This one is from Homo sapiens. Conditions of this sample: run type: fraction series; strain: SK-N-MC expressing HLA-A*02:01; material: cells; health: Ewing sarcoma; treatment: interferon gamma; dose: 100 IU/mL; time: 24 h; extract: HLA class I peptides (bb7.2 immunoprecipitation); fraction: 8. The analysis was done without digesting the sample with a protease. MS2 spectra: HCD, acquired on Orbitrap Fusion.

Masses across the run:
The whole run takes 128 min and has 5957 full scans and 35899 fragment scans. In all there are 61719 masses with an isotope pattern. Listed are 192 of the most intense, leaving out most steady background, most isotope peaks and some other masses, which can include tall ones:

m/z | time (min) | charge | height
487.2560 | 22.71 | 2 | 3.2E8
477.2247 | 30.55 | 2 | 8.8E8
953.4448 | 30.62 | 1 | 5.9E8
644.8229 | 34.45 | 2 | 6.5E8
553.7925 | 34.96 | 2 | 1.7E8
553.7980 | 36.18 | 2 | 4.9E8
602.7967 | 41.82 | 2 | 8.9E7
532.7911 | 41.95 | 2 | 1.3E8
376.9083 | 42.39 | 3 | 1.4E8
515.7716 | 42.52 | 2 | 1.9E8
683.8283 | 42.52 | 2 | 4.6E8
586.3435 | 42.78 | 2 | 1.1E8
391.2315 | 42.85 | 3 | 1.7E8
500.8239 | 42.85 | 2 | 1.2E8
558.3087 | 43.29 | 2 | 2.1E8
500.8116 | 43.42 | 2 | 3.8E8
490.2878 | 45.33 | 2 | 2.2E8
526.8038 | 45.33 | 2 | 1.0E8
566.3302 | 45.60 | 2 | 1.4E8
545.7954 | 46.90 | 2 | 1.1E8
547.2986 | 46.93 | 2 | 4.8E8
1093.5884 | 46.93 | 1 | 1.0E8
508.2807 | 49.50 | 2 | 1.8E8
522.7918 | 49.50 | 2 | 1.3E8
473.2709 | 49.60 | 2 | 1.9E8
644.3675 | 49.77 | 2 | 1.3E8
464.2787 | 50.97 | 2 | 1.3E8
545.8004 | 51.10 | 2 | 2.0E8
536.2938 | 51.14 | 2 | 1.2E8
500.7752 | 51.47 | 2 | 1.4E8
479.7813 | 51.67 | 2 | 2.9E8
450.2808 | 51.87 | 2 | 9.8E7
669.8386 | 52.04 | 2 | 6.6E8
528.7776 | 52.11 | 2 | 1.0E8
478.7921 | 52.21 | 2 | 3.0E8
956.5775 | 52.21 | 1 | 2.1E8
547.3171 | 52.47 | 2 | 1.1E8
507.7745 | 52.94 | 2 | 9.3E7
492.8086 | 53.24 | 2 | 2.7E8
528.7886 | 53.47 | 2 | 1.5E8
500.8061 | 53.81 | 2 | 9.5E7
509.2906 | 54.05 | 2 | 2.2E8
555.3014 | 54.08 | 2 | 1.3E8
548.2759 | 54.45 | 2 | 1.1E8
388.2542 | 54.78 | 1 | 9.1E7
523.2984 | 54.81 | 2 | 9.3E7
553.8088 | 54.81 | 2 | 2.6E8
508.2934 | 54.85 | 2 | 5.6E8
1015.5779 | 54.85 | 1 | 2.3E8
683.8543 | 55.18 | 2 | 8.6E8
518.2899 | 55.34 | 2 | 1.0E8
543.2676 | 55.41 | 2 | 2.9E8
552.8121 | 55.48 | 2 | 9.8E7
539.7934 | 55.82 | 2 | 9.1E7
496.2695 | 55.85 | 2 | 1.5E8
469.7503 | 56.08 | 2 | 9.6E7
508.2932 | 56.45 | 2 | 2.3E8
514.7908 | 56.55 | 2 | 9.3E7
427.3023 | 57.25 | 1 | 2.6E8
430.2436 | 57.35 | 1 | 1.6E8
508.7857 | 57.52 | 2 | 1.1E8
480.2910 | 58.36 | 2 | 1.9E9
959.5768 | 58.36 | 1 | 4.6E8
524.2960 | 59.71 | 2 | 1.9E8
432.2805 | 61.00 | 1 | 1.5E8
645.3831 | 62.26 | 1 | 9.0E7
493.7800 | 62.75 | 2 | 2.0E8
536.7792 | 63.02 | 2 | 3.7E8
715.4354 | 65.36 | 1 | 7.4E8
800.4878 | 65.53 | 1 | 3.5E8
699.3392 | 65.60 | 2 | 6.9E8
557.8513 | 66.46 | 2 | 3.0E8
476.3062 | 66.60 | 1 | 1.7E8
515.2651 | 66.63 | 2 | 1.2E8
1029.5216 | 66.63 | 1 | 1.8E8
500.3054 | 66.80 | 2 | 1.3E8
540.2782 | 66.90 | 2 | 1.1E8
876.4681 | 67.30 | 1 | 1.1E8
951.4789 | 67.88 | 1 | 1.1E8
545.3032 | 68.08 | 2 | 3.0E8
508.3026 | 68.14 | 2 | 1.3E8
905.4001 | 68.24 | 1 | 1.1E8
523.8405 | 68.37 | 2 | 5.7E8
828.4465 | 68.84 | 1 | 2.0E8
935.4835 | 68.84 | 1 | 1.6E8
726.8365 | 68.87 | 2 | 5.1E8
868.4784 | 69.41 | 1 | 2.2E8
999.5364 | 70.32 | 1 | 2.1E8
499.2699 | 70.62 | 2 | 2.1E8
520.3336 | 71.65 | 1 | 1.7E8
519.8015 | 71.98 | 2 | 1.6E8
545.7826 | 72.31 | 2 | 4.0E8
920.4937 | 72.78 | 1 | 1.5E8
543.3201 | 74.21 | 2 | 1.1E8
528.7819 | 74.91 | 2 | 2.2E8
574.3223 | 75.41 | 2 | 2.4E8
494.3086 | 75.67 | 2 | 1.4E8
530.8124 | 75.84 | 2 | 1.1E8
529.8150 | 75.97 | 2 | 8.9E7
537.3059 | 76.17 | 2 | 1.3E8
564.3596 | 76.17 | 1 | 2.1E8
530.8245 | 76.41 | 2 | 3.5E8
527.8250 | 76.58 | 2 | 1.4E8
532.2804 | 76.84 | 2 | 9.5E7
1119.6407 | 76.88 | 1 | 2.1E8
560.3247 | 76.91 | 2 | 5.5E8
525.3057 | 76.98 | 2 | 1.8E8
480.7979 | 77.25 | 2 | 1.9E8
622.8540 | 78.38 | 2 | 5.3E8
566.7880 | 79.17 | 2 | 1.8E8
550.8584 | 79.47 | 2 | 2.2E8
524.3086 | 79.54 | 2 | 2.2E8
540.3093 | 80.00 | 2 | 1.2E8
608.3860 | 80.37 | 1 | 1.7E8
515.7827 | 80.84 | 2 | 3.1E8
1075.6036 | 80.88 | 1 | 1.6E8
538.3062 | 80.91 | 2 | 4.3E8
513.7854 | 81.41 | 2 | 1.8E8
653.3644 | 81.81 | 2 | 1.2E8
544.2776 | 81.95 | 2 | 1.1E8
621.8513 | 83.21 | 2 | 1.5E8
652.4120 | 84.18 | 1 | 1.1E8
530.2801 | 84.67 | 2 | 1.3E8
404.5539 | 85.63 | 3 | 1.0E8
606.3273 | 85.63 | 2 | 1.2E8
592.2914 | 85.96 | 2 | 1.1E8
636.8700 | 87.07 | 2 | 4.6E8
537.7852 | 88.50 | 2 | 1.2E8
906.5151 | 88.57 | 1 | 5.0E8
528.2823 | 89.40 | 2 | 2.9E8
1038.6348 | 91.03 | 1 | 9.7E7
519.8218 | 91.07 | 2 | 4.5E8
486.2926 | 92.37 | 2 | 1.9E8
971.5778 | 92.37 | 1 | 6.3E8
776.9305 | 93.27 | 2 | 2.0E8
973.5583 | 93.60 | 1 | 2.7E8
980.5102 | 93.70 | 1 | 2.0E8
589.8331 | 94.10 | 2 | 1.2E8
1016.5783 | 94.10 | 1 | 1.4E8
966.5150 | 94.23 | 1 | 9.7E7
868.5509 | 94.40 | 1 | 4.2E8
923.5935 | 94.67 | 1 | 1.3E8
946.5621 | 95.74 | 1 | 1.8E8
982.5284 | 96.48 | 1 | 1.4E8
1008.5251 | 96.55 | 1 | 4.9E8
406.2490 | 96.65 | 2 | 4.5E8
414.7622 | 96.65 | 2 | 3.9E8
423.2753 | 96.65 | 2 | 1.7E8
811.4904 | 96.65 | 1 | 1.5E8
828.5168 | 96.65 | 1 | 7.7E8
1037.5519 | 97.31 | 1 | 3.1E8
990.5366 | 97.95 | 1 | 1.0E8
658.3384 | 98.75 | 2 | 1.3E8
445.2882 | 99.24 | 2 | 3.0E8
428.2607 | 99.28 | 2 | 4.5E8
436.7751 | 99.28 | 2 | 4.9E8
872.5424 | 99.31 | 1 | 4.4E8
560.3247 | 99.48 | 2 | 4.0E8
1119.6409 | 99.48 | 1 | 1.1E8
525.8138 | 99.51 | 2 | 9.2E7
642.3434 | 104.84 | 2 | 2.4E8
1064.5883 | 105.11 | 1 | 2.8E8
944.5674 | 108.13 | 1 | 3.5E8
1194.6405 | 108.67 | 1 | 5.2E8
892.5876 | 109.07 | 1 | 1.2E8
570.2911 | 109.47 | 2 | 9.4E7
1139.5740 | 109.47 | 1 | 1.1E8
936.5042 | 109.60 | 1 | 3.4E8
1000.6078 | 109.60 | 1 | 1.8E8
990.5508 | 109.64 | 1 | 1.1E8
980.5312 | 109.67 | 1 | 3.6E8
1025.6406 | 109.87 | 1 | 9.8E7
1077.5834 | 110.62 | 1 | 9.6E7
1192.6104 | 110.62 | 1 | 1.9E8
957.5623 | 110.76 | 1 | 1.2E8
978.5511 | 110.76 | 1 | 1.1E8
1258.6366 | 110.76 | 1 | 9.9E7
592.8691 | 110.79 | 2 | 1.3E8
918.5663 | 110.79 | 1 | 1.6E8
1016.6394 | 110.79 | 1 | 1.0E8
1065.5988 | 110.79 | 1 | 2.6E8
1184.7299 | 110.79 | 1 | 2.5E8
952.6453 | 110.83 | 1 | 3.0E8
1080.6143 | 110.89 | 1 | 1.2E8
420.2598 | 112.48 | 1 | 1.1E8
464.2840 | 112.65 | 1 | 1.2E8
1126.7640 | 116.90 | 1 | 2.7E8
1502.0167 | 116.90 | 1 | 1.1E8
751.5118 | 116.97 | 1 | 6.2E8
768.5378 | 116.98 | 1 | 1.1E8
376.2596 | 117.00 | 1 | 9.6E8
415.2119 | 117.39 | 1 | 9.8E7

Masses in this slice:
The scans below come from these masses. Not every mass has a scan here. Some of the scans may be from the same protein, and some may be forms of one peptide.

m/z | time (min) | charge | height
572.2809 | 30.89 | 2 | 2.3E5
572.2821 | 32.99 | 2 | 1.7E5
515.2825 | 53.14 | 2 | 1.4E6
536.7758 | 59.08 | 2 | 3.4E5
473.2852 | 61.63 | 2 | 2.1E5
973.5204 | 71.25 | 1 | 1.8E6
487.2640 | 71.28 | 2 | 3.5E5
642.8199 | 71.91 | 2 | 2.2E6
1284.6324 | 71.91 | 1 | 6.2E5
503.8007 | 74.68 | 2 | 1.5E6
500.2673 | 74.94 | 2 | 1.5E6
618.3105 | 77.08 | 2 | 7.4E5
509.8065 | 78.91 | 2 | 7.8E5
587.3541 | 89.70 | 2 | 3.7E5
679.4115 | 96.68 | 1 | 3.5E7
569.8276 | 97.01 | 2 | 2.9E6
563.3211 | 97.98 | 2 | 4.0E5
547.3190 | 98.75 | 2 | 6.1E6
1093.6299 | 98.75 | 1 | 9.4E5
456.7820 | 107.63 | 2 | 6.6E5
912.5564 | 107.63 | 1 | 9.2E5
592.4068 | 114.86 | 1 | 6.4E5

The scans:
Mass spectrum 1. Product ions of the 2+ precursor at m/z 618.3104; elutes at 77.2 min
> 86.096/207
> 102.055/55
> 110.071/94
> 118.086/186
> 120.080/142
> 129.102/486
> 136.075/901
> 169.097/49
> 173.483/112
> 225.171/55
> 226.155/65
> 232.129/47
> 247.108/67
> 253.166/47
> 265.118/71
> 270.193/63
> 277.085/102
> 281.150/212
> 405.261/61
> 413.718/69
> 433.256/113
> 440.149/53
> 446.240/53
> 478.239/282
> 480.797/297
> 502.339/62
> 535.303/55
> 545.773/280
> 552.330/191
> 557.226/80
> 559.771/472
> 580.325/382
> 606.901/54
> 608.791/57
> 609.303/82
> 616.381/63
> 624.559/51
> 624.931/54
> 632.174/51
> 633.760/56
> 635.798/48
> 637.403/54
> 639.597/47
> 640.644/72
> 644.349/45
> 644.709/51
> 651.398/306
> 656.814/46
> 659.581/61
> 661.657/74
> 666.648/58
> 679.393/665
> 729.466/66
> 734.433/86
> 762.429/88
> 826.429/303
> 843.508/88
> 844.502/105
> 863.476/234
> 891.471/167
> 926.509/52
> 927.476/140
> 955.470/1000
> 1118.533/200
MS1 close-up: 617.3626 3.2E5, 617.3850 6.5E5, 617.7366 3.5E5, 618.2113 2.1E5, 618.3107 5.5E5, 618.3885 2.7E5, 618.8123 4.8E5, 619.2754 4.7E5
Assignment: RLYFVM(+15.99)EYV (firm)
What each peak is: [(118.086, "y1"), (281.150, "y2"), (557.226, "y4"), (270.193, "b2"), (433.256, "b3"), (580.325, "b4"), (679.393, "b5"), (826.429, "b6"), (413.718, "b6^2"), (955.470, "b7"), (478.239, "b7^2"), (1118.533, "b8"), (559.771, "b8^2"), (253.166, "b2-NH3"), (762.429, "b6-CH4SO"), (891.471, "b7-CH4SO"), (405.261, "a3"), (552.330, "a4"), (651.398, "a5"), (927.476, "a7"), (609.303, "p-H2O^2"), (277.085, "internal M(+15.99)E"), (440.149, "internal M(+15.99)EY"), (86.096, "immonium L/I"), (102.055, "immonium E"), (120.080, "immonium F"), (136.075, "immonium Y")]

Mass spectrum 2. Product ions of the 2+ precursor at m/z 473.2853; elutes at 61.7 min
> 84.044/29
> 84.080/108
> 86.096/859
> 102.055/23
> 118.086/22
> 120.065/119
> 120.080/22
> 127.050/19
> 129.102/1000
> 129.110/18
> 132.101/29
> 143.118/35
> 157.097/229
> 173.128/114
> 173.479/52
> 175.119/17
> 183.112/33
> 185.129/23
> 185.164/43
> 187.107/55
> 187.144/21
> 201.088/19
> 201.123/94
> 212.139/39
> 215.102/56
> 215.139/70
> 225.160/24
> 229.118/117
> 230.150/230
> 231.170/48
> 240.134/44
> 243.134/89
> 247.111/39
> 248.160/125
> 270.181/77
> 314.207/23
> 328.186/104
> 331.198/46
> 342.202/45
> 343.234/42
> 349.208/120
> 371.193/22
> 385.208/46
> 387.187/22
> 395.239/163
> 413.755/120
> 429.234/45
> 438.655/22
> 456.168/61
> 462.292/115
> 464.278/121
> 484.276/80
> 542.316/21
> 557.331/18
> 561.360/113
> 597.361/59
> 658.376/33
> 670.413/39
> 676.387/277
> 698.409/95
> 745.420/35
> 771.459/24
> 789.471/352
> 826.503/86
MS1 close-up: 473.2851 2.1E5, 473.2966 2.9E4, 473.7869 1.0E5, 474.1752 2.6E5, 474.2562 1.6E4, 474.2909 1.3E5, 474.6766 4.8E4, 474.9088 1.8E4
Assignment: GVIDVITKT (firm)
What each peak is: [(120.065, "y1"), (248.160, "y2"), (349.208, "y3"), (462.292, "y4"), (561.360, "y5"), (676.387, "y6"), (789.471, "y7"), (395.239, "y7^2"), (157.097, "b2"), (270.181, "b3"), (385.208, "b4"), (484.276, "b5"), (597.361, "b6"), (698.409, "b7"), (826.503, "b8"), (413.755, "b8^2"), (102.055, "y1-H2O"), (230.150, "y2-H2O"), (331.198, "y3-H2O"), (658.376, "y6-H2O"), (771.459, "y7-H2O"), (129.102, "a2"), (670.413, "a7"), (464.278, "p-H2O^2"), (187.107, "internal DV-CO"), (187.144, "internal IT-CO"), (201.123, "internal ID-CO"), (215.102, "internal DV"), (215.139, "internal IT"), (229.118, "internal ID"), (314.207, "internal VIT"), (328.186, "internal VID"), (343.234, "internal ITK"), (429.234, "internal DVIT"), (84.080, "immonium K-NH3"), (86.096, "immonium L/I")]

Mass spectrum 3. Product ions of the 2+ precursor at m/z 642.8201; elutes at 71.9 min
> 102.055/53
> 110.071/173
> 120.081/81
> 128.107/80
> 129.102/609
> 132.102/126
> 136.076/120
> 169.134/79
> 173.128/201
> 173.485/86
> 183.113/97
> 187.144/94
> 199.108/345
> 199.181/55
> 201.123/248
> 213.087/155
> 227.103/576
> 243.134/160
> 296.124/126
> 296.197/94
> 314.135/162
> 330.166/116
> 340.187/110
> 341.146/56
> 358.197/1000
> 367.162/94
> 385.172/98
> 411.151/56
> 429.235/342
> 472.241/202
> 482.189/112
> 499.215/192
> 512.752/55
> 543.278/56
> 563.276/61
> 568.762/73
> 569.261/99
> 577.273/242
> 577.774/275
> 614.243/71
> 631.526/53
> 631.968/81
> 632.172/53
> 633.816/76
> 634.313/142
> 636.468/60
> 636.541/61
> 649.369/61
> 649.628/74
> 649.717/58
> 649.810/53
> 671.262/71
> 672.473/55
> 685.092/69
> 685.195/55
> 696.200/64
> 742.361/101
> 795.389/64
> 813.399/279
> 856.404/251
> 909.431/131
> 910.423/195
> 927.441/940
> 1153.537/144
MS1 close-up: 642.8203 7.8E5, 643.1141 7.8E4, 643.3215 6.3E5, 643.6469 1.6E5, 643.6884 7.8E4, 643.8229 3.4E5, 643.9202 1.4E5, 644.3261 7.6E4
Assignment: VTLDPDTANPEL (firm)
What each peak is: [(132.102, "y1"), (358.197, "y3"), (472.241, "y4"), (543.278, "y5"), (856.404, "y8"), (201.123, "b2"), (429.235, "b4"), (742.361, "b7"), (813.399, "b8"), (927.441, "b9"), (1153.537, "b11"), (243.134, "y2-H2O"), (340.187, "y3-H2O"), (183.113, "b2-H2O"), (296.197, "b3-H2O"), (795.389, "b8-H2O"), (909.431, "b9-H2O"), (910.423, "b9-NH3"), (173.128, "a2"), (633.816, "p-H2O^2"), (634.313, "p-NH3^2"), (199.108, "internal PE-CO"), (213.087, "internal DP"), (227.103, "internal PE"), (296.124, "internal PDT-H2O"), (314.135, "internal PDT"), (330.166, "internal TLD"), (341.146, "internal NPE"), (385.172, "internal PDTA"), (499.215, "internal PDTAN"), (102.055, "immonium E")]

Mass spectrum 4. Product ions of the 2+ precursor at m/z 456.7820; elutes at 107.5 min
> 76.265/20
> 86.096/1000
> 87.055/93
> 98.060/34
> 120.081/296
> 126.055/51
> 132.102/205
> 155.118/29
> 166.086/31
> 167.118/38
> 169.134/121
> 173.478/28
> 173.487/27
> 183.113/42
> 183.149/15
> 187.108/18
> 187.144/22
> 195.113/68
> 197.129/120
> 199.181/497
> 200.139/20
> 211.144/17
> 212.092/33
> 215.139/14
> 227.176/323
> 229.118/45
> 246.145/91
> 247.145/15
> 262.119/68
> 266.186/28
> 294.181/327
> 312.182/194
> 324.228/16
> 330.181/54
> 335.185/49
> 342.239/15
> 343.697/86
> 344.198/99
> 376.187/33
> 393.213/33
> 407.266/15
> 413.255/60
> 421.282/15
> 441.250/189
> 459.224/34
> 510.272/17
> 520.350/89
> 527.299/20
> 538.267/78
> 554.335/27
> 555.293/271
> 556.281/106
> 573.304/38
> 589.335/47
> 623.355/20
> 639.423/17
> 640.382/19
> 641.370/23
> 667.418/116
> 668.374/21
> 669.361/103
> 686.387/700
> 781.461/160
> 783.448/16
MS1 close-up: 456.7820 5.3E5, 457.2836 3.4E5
Assignment: LLPPVFNI (firm)
What each peak is: [(132.102, "y1"), (246.145, "y2"), (393.213, "y3"), (589.335, "y5"), (686.387, "y6"), (227.176, "b2"), (324.228, "b3"), (421.282, "b4"), (520.350, "b5"), (667.418, "b6"), (781.461, "b7"), (229.118, "y2-NH3"), (376.187, "y3-NH3"), (669.361, "y6-NH3"), (199.181, "a2"), (639.423, "a6"), (167.118, "internal PP-CO"), (169.134, "internal PV-CO"), (183.149, "internal LP-CO"), (195.113, "internal PP"), (197.129, "internal PV"), (211.144, "internal LP"), (247.145, "internal VF"), (262.119, "internal FN"), (294.181, "internal PPV"), (344.198, "internal PVF"), (407.266, "internal LPPV"), (441.250, "internal PPVF"), (555.293, "internal PPVFN"), (86.096, "immonium L/I"), (87.055, "immonium N"), (120.081, "immonium F")]

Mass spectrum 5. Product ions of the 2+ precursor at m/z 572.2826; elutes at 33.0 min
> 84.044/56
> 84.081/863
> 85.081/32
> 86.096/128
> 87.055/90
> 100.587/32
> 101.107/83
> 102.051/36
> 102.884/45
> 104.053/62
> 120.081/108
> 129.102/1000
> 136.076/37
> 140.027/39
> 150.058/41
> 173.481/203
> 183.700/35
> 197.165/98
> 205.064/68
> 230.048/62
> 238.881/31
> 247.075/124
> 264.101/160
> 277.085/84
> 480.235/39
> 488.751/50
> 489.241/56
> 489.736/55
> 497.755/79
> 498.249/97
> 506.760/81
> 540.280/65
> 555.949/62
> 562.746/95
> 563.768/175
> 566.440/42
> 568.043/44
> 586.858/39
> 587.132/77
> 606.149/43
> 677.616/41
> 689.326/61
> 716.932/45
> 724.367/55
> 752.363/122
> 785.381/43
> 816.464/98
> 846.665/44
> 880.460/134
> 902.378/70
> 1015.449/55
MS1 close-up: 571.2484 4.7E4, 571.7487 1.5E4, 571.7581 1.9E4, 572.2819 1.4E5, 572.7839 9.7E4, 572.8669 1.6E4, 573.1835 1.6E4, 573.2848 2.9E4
Assignment: KIM(+15.99)ESFKNM (firm)
What each peak is: [(150.058, "y1"), (264.101, "y2"), (902.378, "y7"), (1015.449, "y8"), (752.363, "b6"), (880.460, "b7"), (497.755, "b8^2"), (247.075, "y2-NH3"), (816.464, "b7-CH4SO"), (488.751, "b8-H2O^2"), (489.241, "b8-NH3^2"), (101.107, "a1"), (724.367, "a6"), (540.280, "p-CH4SO^2"), (563.768, "p-NH3^2"), (84.044, "immonium E-H2O"), (84.081, "immonium K-NH3"), (86.096, "immonium L/I"), (87.055, "immonium N"), (104.053, "immonium M"), (120.081, "immonium F")]

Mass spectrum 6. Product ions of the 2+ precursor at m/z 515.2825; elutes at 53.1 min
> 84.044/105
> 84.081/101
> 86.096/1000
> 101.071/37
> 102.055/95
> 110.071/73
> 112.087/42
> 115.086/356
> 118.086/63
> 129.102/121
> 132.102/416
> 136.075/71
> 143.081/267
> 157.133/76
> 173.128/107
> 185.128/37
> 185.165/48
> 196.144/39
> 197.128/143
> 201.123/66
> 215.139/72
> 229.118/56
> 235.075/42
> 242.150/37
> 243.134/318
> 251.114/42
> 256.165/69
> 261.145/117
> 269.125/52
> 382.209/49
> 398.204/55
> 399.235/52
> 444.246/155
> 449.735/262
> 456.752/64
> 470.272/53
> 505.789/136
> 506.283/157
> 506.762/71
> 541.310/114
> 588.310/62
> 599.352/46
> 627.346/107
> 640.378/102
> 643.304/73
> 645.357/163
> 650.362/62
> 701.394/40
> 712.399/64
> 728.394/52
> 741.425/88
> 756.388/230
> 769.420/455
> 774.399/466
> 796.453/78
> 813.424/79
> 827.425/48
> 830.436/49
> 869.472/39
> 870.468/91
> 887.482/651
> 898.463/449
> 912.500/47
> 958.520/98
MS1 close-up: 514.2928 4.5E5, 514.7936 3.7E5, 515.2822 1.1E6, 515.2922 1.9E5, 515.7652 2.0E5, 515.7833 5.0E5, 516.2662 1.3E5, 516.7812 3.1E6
Assignment: AALERVEEL (firm)
What each peak is: [(132.102, "y1"), (261.145, "y2"), (645.357, "y5"), (774.399, "y6"), (887.482, "y7"), (444.246, "y7^2"), (958.520, "y8"), (143.081, "b2"), (256.165, "b3"), (541.310, "b5"), (640.378, "b6"), (769.420, "b7"), (898.463, "b8"), (449.735, "b8^2"), (243.134, "y2-H2O"), (627.346, "y5-H2O"), (756.388, "y6-H2O"), (869.472, "y7-H2O"), (115.086, "a2"), (741.425, "a7"), (870.468, "a8"), (157.133, "internal AL-CO"), (185.128, "internal AL"), (201.123, "internal VE-CO"), (229.118, "internal VE"), (399.235, "internal LER"), (470.272, "internal ALER"), (84.044, "immonium E-H2O"), (86.096, "immonium L/I"), (102.055, "immonium E"), (112.087, "immonium R-NH3")]

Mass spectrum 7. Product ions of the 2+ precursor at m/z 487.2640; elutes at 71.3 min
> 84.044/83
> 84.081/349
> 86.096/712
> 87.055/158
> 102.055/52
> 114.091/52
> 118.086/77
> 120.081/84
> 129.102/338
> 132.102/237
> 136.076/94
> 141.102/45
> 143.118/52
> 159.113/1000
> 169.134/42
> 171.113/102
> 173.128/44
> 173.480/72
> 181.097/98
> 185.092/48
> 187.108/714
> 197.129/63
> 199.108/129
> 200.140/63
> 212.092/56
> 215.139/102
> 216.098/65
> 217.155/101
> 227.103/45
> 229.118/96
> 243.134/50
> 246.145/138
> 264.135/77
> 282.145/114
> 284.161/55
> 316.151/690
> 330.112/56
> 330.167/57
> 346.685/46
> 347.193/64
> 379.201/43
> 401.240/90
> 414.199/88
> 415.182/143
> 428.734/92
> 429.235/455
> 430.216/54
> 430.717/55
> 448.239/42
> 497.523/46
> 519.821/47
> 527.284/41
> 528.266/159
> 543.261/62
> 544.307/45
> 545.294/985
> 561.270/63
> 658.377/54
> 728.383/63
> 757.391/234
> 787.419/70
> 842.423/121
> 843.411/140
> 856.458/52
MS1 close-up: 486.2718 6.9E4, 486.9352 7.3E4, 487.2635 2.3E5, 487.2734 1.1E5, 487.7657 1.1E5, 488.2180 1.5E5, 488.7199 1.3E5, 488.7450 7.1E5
Assignment: SVEIPTTNL (firm)
What each peak is: [(132.102, "y1"), (246.145, "y2"), (347.193, "y3"), (448.239, "y4"), (545.294, "y5"), (658.377, "y6"), (787.419, "y7"), (187.108, "b2"), (316.151, "b3"), (429.235, "b4"), (728.383, "b7"), (842.423, "b8"), (114.091, "y1-H2O"), (229.118, "y2-NH3"), (330.167, "y3-NH3"), (527.284, "y5-H2O"), (528.266, "y5-NH3"), (159.113, "a2"), (401.240, "a4"), (171.113, "internal PT-CO"), (181.097, "internal PT-H2O"), (199.108, "internal PT"), (215.139, "internal EI-CO"), (216.098, "internal TN"), (243.134, "internal EI"), (414.199, "internal PTTN"), (84.044, "immonium E-H2O"), (86.096, "immonium L/I"), (87.055, "immonium N"), (102.055, "immonium E")]

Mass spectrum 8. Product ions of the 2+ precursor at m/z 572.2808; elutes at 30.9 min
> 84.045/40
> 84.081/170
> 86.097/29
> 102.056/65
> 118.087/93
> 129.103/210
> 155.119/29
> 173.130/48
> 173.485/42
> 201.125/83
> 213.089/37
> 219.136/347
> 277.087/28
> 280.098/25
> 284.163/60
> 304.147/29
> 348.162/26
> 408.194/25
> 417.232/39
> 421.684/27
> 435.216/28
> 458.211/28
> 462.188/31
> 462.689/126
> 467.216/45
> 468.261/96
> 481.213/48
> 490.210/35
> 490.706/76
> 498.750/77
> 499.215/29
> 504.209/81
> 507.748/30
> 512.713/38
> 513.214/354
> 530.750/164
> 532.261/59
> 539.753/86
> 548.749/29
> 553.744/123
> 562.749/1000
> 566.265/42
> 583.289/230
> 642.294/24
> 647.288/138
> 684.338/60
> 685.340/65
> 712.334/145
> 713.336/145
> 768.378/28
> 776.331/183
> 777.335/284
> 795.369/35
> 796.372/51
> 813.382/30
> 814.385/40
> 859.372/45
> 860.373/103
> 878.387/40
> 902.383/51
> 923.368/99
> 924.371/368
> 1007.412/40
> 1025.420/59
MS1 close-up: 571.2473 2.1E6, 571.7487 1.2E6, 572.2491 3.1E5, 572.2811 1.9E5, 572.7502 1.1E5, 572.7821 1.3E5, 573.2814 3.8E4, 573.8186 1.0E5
Assignment: KIMESFKNM(+15.99) (tentative); GGPPGLETSESL (speculative)
Another sequence also explains some of the peaks.
What each peak is (first sequence): [(280.098, "y2"), (408.194, "y3"), (642.294, "y5"), (902.383, "y7"), (84.045, "immonium E-H2O"), (84.081, "immonium K-NH3"), (86.097, "immonium L/I"), (102.056, "immonium E")]

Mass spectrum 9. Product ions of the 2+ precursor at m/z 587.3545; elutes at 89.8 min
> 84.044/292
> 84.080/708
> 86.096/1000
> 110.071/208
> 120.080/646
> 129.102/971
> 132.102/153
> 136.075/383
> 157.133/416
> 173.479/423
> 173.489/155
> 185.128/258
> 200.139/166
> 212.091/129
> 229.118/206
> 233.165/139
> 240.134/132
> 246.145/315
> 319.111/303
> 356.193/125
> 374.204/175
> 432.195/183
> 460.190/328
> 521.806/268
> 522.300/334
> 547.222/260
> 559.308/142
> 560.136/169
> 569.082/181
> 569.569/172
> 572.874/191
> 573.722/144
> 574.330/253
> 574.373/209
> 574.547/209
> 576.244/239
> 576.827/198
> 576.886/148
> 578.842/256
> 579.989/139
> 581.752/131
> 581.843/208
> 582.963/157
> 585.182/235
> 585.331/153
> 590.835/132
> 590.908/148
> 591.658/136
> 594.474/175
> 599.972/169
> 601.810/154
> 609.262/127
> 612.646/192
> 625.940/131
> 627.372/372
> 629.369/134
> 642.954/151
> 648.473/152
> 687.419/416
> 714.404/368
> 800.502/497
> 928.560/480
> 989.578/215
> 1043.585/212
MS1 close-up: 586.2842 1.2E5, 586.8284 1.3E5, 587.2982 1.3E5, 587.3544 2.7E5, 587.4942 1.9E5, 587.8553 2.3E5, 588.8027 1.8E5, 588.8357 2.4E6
Assignment: ALFKNLIQNL (firm)
What each peak is: [(132.102, "y1"), (246.145, "y2"), (374.204, "y3"), (989.578, "y8"), (185.128, "b2"), (574.330, "b5"), (687.419, "b6"), (800.502, "b7"), (928.560, "b8"), (521.806, "b9^2"), (229.118, "y2-NH3"), (356.193, "y3-H2O"), (157.133, "a2"), (578.842, "p-NH3^2"), (84.044, "immonium Q-NH3"), (84.080, "immonium K-NH3"), (86.096, "immonium L/I"), (120.080, "immonium F")]

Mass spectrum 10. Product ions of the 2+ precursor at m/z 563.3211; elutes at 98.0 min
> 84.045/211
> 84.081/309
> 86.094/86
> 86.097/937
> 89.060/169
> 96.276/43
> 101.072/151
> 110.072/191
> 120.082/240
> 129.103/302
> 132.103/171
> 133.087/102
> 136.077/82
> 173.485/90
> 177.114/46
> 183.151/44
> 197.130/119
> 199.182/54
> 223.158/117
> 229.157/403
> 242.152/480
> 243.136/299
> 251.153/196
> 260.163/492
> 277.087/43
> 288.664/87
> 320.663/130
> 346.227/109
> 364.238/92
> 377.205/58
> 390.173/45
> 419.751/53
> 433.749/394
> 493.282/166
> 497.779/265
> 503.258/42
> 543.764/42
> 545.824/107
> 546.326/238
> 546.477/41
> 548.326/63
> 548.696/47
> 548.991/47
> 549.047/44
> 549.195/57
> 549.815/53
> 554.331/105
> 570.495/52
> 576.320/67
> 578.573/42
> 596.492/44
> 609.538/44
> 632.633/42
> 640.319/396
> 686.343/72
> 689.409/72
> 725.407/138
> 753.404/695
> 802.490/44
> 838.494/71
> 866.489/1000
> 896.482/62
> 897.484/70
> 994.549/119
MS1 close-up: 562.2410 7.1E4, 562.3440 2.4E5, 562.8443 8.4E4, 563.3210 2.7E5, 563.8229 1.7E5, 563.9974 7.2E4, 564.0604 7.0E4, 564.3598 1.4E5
Assignment: HLLEM(+15.99)LIQL (firm)
What each peak is: [(132.103, "y1"), (260.163, "y2"), (251.153, "b2"), (364.238, "b3"), (493.282, "b4"), (640.319, "b5"), (320.663, "b5^2"), (753.404, "b6"), (377.205, "b6^2"), (866.489, "b7"), (433.749, "b7^2"), (994.549, "b8"), (497.779, "b8^2"), (242.152, "y2-H2O"), (243.136, "y2-NH3"), (346.227, "b3-H2O"), (576.320, "b5-CH4SO"), (689.409, "b6-CH4SO"), (802.490, "b7-CH4SO"), (223.158, "a2"), (725.407, "a6"), (838.494, "a7"), (277.087, "internal EM(+15.99)"), (390.173, "internal LEM(+15.99)"), (503.258, "internal LLEM(+15.99)"), (84.045, "immonium E-H2O"), (86.097, "immonium L/I"), (101.072, "immonium Q"), (110.072, "immonium H")]

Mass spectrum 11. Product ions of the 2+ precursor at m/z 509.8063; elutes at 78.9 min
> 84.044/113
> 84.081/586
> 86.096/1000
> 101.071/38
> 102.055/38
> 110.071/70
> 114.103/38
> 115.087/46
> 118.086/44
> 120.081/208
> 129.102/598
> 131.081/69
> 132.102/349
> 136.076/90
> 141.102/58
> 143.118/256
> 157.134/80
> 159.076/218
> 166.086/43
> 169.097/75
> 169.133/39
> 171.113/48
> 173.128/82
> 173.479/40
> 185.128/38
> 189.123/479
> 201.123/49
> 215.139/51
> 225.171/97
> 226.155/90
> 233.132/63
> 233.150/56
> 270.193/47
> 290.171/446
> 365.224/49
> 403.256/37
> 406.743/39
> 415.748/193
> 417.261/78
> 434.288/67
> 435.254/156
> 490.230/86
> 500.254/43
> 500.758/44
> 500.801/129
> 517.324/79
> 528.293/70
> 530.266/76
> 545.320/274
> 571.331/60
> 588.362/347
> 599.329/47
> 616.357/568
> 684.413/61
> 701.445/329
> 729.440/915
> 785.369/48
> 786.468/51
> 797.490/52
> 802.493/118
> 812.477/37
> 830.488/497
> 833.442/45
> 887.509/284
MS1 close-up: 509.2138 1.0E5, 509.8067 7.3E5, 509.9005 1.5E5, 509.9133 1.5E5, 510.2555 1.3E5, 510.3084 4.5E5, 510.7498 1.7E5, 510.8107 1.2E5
Assignment: RIFQAITGL (firm)
What each peak is: [(132.102, "y1"), (189.123, "y2"), (290.171, "y3"), (403.256, "y4"), (270.193, "b2"), (417.261, "b3"), (545.320, "b4"), (616.357, "b5"), (729.440, "b6"), (365.224, "b6^2"), (830.488, "b7"), (415.748, "b7^2"), (887.509, "b8"), (171.113, "y2-H2O"), (528.293, "b4-NH3"), (599.329, "b5-NH3"), (812.477, "b7-H2O"), (406.743, "b7-H2O^2"), (435.254, "b8-H2O^2"), (517.324, "a4"), (588.362, "a5"), (701.445, "a6"), (802.493, "a7"), (500.801, "p-H2O^2"), (131.081, "internal TG-CO"), (157.134, "internal AI-CO"), (159.076, "internal TG"), (185.128, "internal AI"), (215.139, "internal IT"), (84.044, "immonium Q-NH3"), (86.096, "immonium L/I"), (101.071, "immonium Q"), (120.081, "immonium F")]

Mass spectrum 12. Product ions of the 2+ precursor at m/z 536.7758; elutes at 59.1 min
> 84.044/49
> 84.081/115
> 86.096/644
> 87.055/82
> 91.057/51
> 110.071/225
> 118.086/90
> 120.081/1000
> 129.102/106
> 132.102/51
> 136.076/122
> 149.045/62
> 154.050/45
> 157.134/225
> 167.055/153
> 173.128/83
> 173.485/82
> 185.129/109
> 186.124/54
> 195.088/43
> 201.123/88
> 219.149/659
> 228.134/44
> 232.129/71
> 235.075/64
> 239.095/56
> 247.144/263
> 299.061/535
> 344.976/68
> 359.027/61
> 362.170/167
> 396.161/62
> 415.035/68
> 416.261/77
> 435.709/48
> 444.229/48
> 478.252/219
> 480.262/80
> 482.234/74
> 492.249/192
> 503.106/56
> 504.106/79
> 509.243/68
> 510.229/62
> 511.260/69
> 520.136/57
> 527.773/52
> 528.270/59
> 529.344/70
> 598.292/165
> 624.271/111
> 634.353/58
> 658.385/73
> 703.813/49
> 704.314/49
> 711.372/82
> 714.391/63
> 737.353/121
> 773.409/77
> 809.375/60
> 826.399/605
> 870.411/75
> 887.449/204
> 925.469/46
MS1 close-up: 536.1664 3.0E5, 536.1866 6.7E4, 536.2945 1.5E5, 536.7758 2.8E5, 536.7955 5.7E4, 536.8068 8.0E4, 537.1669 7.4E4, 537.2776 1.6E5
Assignment: FVDLSGHNLA (firm)
What each peak is: [(511.260, "y5"), (598.292, "y6"), (711.372, "y7"), (826.399, "y8"), (925.469, "y9"), (247.144, "b2"), (362.170, "b3"), (870.411, "b8"), (435.709, "b8^2"), (492.249, "b9^2"), (809.375, "y8-NH3"), (219.149, "a2"), (527.773, "p-H2O^2"), (173.128, "internal LS-CO"), (195.088, "internal GH"), (201.123, "internal LS"), (228.134, "internal NL"), (396.161, "internal SGHN"), (86.096, "immonium L/I"), (87.055, "immonium N"), (110.071, "immonium H"), (120.081, "immonium F"), (528.270, "p-H2O^2 isotope")]
Probable co-eluting peptide: ALNDEIRQL (2+, m/z 536.29): y1 132.102, b2 185.129, y3 416.261, y4 529.344, y5 658.385, y6 773.409, y7 887.449

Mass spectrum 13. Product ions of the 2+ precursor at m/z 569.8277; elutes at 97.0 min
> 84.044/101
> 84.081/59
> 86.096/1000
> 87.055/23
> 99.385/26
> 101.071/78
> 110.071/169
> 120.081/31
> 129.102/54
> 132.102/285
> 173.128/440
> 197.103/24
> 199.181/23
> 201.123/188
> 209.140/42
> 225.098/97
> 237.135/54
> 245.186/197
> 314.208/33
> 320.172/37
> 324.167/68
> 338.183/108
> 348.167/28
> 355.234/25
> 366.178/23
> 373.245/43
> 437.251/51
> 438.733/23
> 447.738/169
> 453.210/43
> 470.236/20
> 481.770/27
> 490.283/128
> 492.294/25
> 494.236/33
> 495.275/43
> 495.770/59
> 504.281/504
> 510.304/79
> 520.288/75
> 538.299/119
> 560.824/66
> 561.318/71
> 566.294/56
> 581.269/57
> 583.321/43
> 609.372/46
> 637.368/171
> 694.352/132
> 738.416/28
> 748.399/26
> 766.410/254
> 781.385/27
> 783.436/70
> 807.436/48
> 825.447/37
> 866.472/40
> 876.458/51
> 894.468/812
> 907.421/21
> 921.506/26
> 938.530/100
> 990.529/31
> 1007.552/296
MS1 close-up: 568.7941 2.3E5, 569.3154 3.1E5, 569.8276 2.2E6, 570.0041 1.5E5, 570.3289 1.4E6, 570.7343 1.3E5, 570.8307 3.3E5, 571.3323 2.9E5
Assignment: SLLSHVEQLL (firm)
What each peak is: [(132.102, "y1"), (245.186, "y2"), (373.245, "y3"), (738.416, "y6"), (825.447, "y7"), (938.530, "y8"), (201.123, "b2"), (314.208, "b3"), (538.299, "b5"), (637.368, "b6"), (766.410, "b7"), (894.468, "b8"), (447.738, "b8^2"), (1007.552, "b9"), (504.281, "b9^2"), (355.234, "y3-H2O"), (807.436, "y7-H2O"), (921.506, "y8-NH3"), (520.288, "b5-H2O"), (748.399, "b7-H2O"), (876.458, "b8-H2O"), (438.733, "b8-H2O^2"), (990.529, "b9-NH3"), (495.275, "b9-H2O^2"), (495.770, "b9-NH3^2"), (173.128, "a2"), (510.304, "a5"), (609.372, "a6"), (866.472, "a8"), (560.824, "p-H2O^2"), (561.318, "p-NH3^2"), (197.103, "internal SH-CO"), (209.140, "internal HV-CO"), (225.098, "internal SH"), (237.135, "internal HV"), (320.172, "internal LSH-H2O"), (324.167, "internal SHV"), (338.183, "internal LSH"), (348.167, "internal HVE-H2O"), (366.178, "internal HVE"), (437.251, "internal LSHV"), (453.210, "internal SHVE"), (494.236, "internal HVEQ"), (84.044, "immonium E-H2O"), (86.096, "immonium L/I"), (101.071, "immonium Q"), (110.071, "immonium H")]

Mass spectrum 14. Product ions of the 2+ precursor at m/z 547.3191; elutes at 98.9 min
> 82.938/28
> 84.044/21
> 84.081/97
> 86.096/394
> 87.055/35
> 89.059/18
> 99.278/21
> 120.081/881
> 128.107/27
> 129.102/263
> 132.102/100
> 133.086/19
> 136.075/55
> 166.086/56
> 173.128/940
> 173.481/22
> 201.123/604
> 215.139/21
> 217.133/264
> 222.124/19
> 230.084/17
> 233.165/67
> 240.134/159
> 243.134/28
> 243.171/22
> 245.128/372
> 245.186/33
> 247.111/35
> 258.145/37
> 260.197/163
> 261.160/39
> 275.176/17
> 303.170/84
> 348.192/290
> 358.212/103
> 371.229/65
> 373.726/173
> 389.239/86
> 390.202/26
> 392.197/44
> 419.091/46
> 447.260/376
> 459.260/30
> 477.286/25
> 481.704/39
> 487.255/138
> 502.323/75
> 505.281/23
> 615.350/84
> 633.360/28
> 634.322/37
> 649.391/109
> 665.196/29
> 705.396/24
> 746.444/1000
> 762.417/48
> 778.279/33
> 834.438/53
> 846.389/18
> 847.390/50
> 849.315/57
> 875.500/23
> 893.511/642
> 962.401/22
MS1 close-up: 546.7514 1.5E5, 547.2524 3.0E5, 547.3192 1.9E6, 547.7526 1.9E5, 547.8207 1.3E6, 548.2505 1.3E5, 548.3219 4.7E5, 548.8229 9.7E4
Assignment: SLFPFIEKL (firm)
What each peak is: [(132.102, "y1"), (260.197, "y2"), (389.239, "y3"), (502.323, "y4"), (649.391, "y5"), (746.444, "y6"), (373.726, "y6^2"), (893.511, "y7"), (447.260, "y7^2"), (201.123, "b2"), (348.192, "b3"), (705.396, "b6"), (834.438, "b7"), (243.171, "y2-NH3"), (371.229, "y3-H2O"), (875.500, "y7-H2O"), (173.128, "a2"), (215.139, "internal IE-CO"), (217.133, "internal FP-CO"), (233.165, "internal LF-CO"), (240.134, "internal EK-H2O"), (243.134, "internal IE"), (245.128, "internal FP"), (258.145, "internal EK"), (261.160, "internal LF"), (358.212, "internal LFP"), (390.202, "internal FIE"), (392.197, "internal FPF"), (487.255, "internal PFIE"), (505.281, "internal LFPF"), (615.350, "internal PFIEK"), (84.044, "immonium E-H2O"), (84.081, "immonium K-NH3"), (86.096, "immonium L/I"), (120.081, "immonium F")]

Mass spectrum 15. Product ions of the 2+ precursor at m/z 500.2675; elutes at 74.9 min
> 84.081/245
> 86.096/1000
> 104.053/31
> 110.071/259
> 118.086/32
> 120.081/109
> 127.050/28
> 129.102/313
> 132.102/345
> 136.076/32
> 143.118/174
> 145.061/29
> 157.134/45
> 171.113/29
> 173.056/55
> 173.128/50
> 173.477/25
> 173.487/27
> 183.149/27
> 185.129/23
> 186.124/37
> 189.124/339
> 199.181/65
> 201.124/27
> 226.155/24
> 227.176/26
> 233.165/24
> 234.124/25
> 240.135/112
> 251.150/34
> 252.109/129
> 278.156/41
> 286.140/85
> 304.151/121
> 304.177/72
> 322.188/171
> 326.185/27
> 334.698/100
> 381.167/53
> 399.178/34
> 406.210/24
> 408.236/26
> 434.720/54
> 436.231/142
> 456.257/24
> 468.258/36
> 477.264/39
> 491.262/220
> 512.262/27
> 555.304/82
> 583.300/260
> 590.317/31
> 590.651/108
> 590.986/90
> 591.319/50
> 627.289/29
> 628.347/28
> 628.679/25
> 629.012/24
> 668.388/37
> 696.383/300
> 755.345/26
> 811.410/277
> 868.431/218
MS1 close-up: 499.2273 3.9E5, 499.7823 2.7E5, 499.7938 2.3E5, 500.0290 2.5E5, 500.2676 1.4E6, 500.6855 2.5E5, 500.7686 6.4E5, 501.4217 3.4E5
Assignment: ALHNFIDGL (firm)
What each peak is: [(132.102, "y1"), (189.124, "y2"), (304.151, "y3"), (185.129, "b2"), (322.188, "b3"), (436.231, "b4"), (583.300, "b5"), (696.383, "b6"), (811.410, "b7"), (406.210, "b7^2"), (868.431, "b8"), (434.720, "b8^2"), (171.113, "y2-H2O"), (286.140, "y3-H2O"), (304.177, "b3-H2O"), (157.134, "a2"), (408.236, "a4"), (555.304, "a5"), (668.388, "a6"), (491.262, "p-H2O^2"), (145.061, "internal DG-CO"), (173.056, "internal DG"), (251.150, "internal LH"), (252.109, "internal HN"), (399.178, "internal HNF"), (512.262, "internal LHNF"), (86.096, "immonium L/I"), (110.071, "immonium H"), (120.081, "immonium F")]

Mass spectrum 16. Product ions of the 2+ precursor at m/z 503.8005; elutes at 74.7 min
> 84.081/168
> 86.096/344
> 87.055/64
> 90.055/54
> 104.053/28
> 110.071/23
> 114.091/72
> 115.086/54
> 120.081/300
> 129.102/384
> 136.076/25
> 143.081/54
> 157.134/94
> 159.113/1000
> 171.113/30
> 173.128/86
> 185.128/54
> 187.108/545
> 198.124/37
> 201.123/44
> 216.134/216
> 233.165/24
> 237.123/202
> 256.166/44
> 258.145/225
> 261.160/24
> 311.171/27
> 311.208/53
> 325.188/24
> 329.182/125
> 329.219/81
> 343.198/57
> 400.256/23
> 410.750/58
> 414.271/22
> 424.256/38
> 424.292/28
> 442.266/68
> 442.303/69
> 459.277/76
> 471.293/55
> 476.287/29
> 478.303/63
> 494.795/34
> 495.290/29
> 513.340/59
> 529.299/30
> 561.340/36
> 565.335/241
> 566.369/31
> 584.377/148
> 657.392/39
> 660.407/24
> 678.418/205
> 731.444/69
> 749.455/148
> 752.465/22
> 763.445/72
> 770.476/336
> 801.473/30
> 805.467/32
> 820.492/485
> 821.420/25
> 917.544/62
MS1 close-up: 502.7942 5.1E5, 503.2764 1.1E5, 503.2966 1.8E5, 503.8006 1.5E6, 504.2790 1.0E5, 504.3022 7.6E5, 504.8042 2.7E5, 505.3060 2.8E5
Assignment: SVAALSKIFA (firm)
What each peak is: [(90.055, "y1"), (237.123, "y2"), (478.303, "y4"), (565.335, "y5"), (678.418, "y6"), (749.455, "y7"), (820.492, "y8"), (410.750, "y8^2"), (187.108, "b2"), (258.145, "b3"), (329.182, "b4"), (442.266, "b5"), (529.299, "b6"), (657.392, "b7"), (770.476, "b8"), (917.544, "b9"), (459.277, "b9^2"), (660.407, "y6-H2O"), (731.444, "y7-H2O"), (311.171, "b4-H2O"), (424.256, "b5-H2O"), (752.465, "b8-H2O"), (159.113, "a2"), (414.271, "a5"), (494.795, "p-H2O^2"), (495.290, "p-NH3^2"), (115.086, "internal AA-CO"), (143.081, "internal AA"), (157.134, "internal AL-CO"), (171.113, "internal VA"), (173.128, "internal LS-CO"), (185.128, "internal AL"), (198.124, "internal SK-H2O"), (201.123, "internal LS"), (216.134, "internal SK"), (233.165, "internal IF-CO"), (256.166, "internal AAL"), (261.160, "internal IF"), (311.208, "internal LSK-H2O"), (329.219, "internal LSK"), (343.198, "internal AALS"), (400.256, "internal ALSK"), (442.303, "internal LSKI"), (476.287, "internal SKIF"), (84.081, "immonium K-NH3"), (86.096, "immonium L/I"), (120.081, "immonium F")]

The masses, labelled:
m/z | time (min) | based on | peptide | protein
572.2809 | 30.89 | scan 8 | KIMESFKNM(+15.99) (uncertain) | ATP1A1 (or a close relative), if the peptide is right
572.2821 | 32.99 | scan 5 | KIM(+15.99)ESFKNM | ATP1A1 (or a close relative)
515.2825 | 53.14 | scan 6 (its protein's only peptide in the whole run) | AALERVEEL | FMNL2 (rests on one peptide)
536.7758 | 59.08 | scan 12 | FVDLSGHNLA | CLSTN1
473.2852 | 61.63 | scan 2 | GVIDVITKT | SLC25A32
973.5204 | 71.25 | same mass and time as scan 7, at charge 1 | SVEIPTTNL | ZNF292
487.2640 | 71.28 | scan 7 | SVEIPTTNL | ZNF292
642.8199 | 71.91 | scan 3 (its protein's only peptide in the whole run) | VTLDPDTANPEL | TRIM11 (rests on one peptide)
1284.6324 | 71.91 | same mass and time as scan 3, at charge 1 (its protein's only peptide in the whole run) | VTLDPDTANPEL | TRIM11 (rests on one peptide)
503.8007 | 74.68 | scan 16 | SVAALSKIFA | SLC25A32
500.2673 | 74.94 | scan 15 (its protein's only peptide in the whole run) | ALHNFIDGL | SLC39A8 (rests on one peptide)
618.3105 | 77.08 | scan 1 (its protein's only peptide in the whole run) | RLYFVM(+15.99)EYV | PRKCA (or a close relative) (rests on one peptide)
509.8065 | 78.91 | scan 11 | RIFQAITGL | ZNF292
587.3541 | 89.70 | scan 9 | ALFKNLIQNL | ASAP3
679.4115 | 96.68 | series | likely an ethoxylated polymer, in a series with steps of C2H4O | -
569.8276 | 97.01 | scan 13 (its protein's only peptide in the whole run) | SLLSHVEQLL | MAD2L2 (rests on one peptide)
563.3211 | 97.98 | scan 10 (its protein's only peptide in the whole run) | HLLEM(+15.99)LIQL | PIGT (rests on one peptide)
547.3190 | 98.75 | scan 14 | SLFPFIEKL | ASAP3
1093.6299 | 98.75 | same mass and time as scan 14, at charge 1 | SLFPFIEKL | ASAP3
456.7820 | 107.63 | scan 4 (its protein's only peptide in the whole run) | LLPPVFNI | IFNAR1 (rests on one peptide)
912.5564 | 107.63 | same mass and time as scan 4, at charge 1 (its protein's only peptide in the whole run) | LLPPVFNI | IFNAR1 (rests on one peptide)
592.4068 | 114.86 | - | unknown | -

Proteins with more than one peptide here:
- Scans 2 and 16: 2 peptides of Solute carrier family 25 member 32 (SLC25A32, Q9H2D1). These scans cover residues 229-238 and 261-269 of its 315 residues.
- Scans 7 and 11: 2 peptides of Zinc finger protein 292 (ZNF292, O60281). These scans cover residues 1661-1669 and 2181-2189 of its 2723 residues.
- Scans 9 and 14: 2 peptides of Arf-GAP with SH3 domain, ANK repeat and PH domain-containing protein 3 (ASAP3, Q8TDY4). These scans cover residues 111-120 and 235-243 of its 903 residues.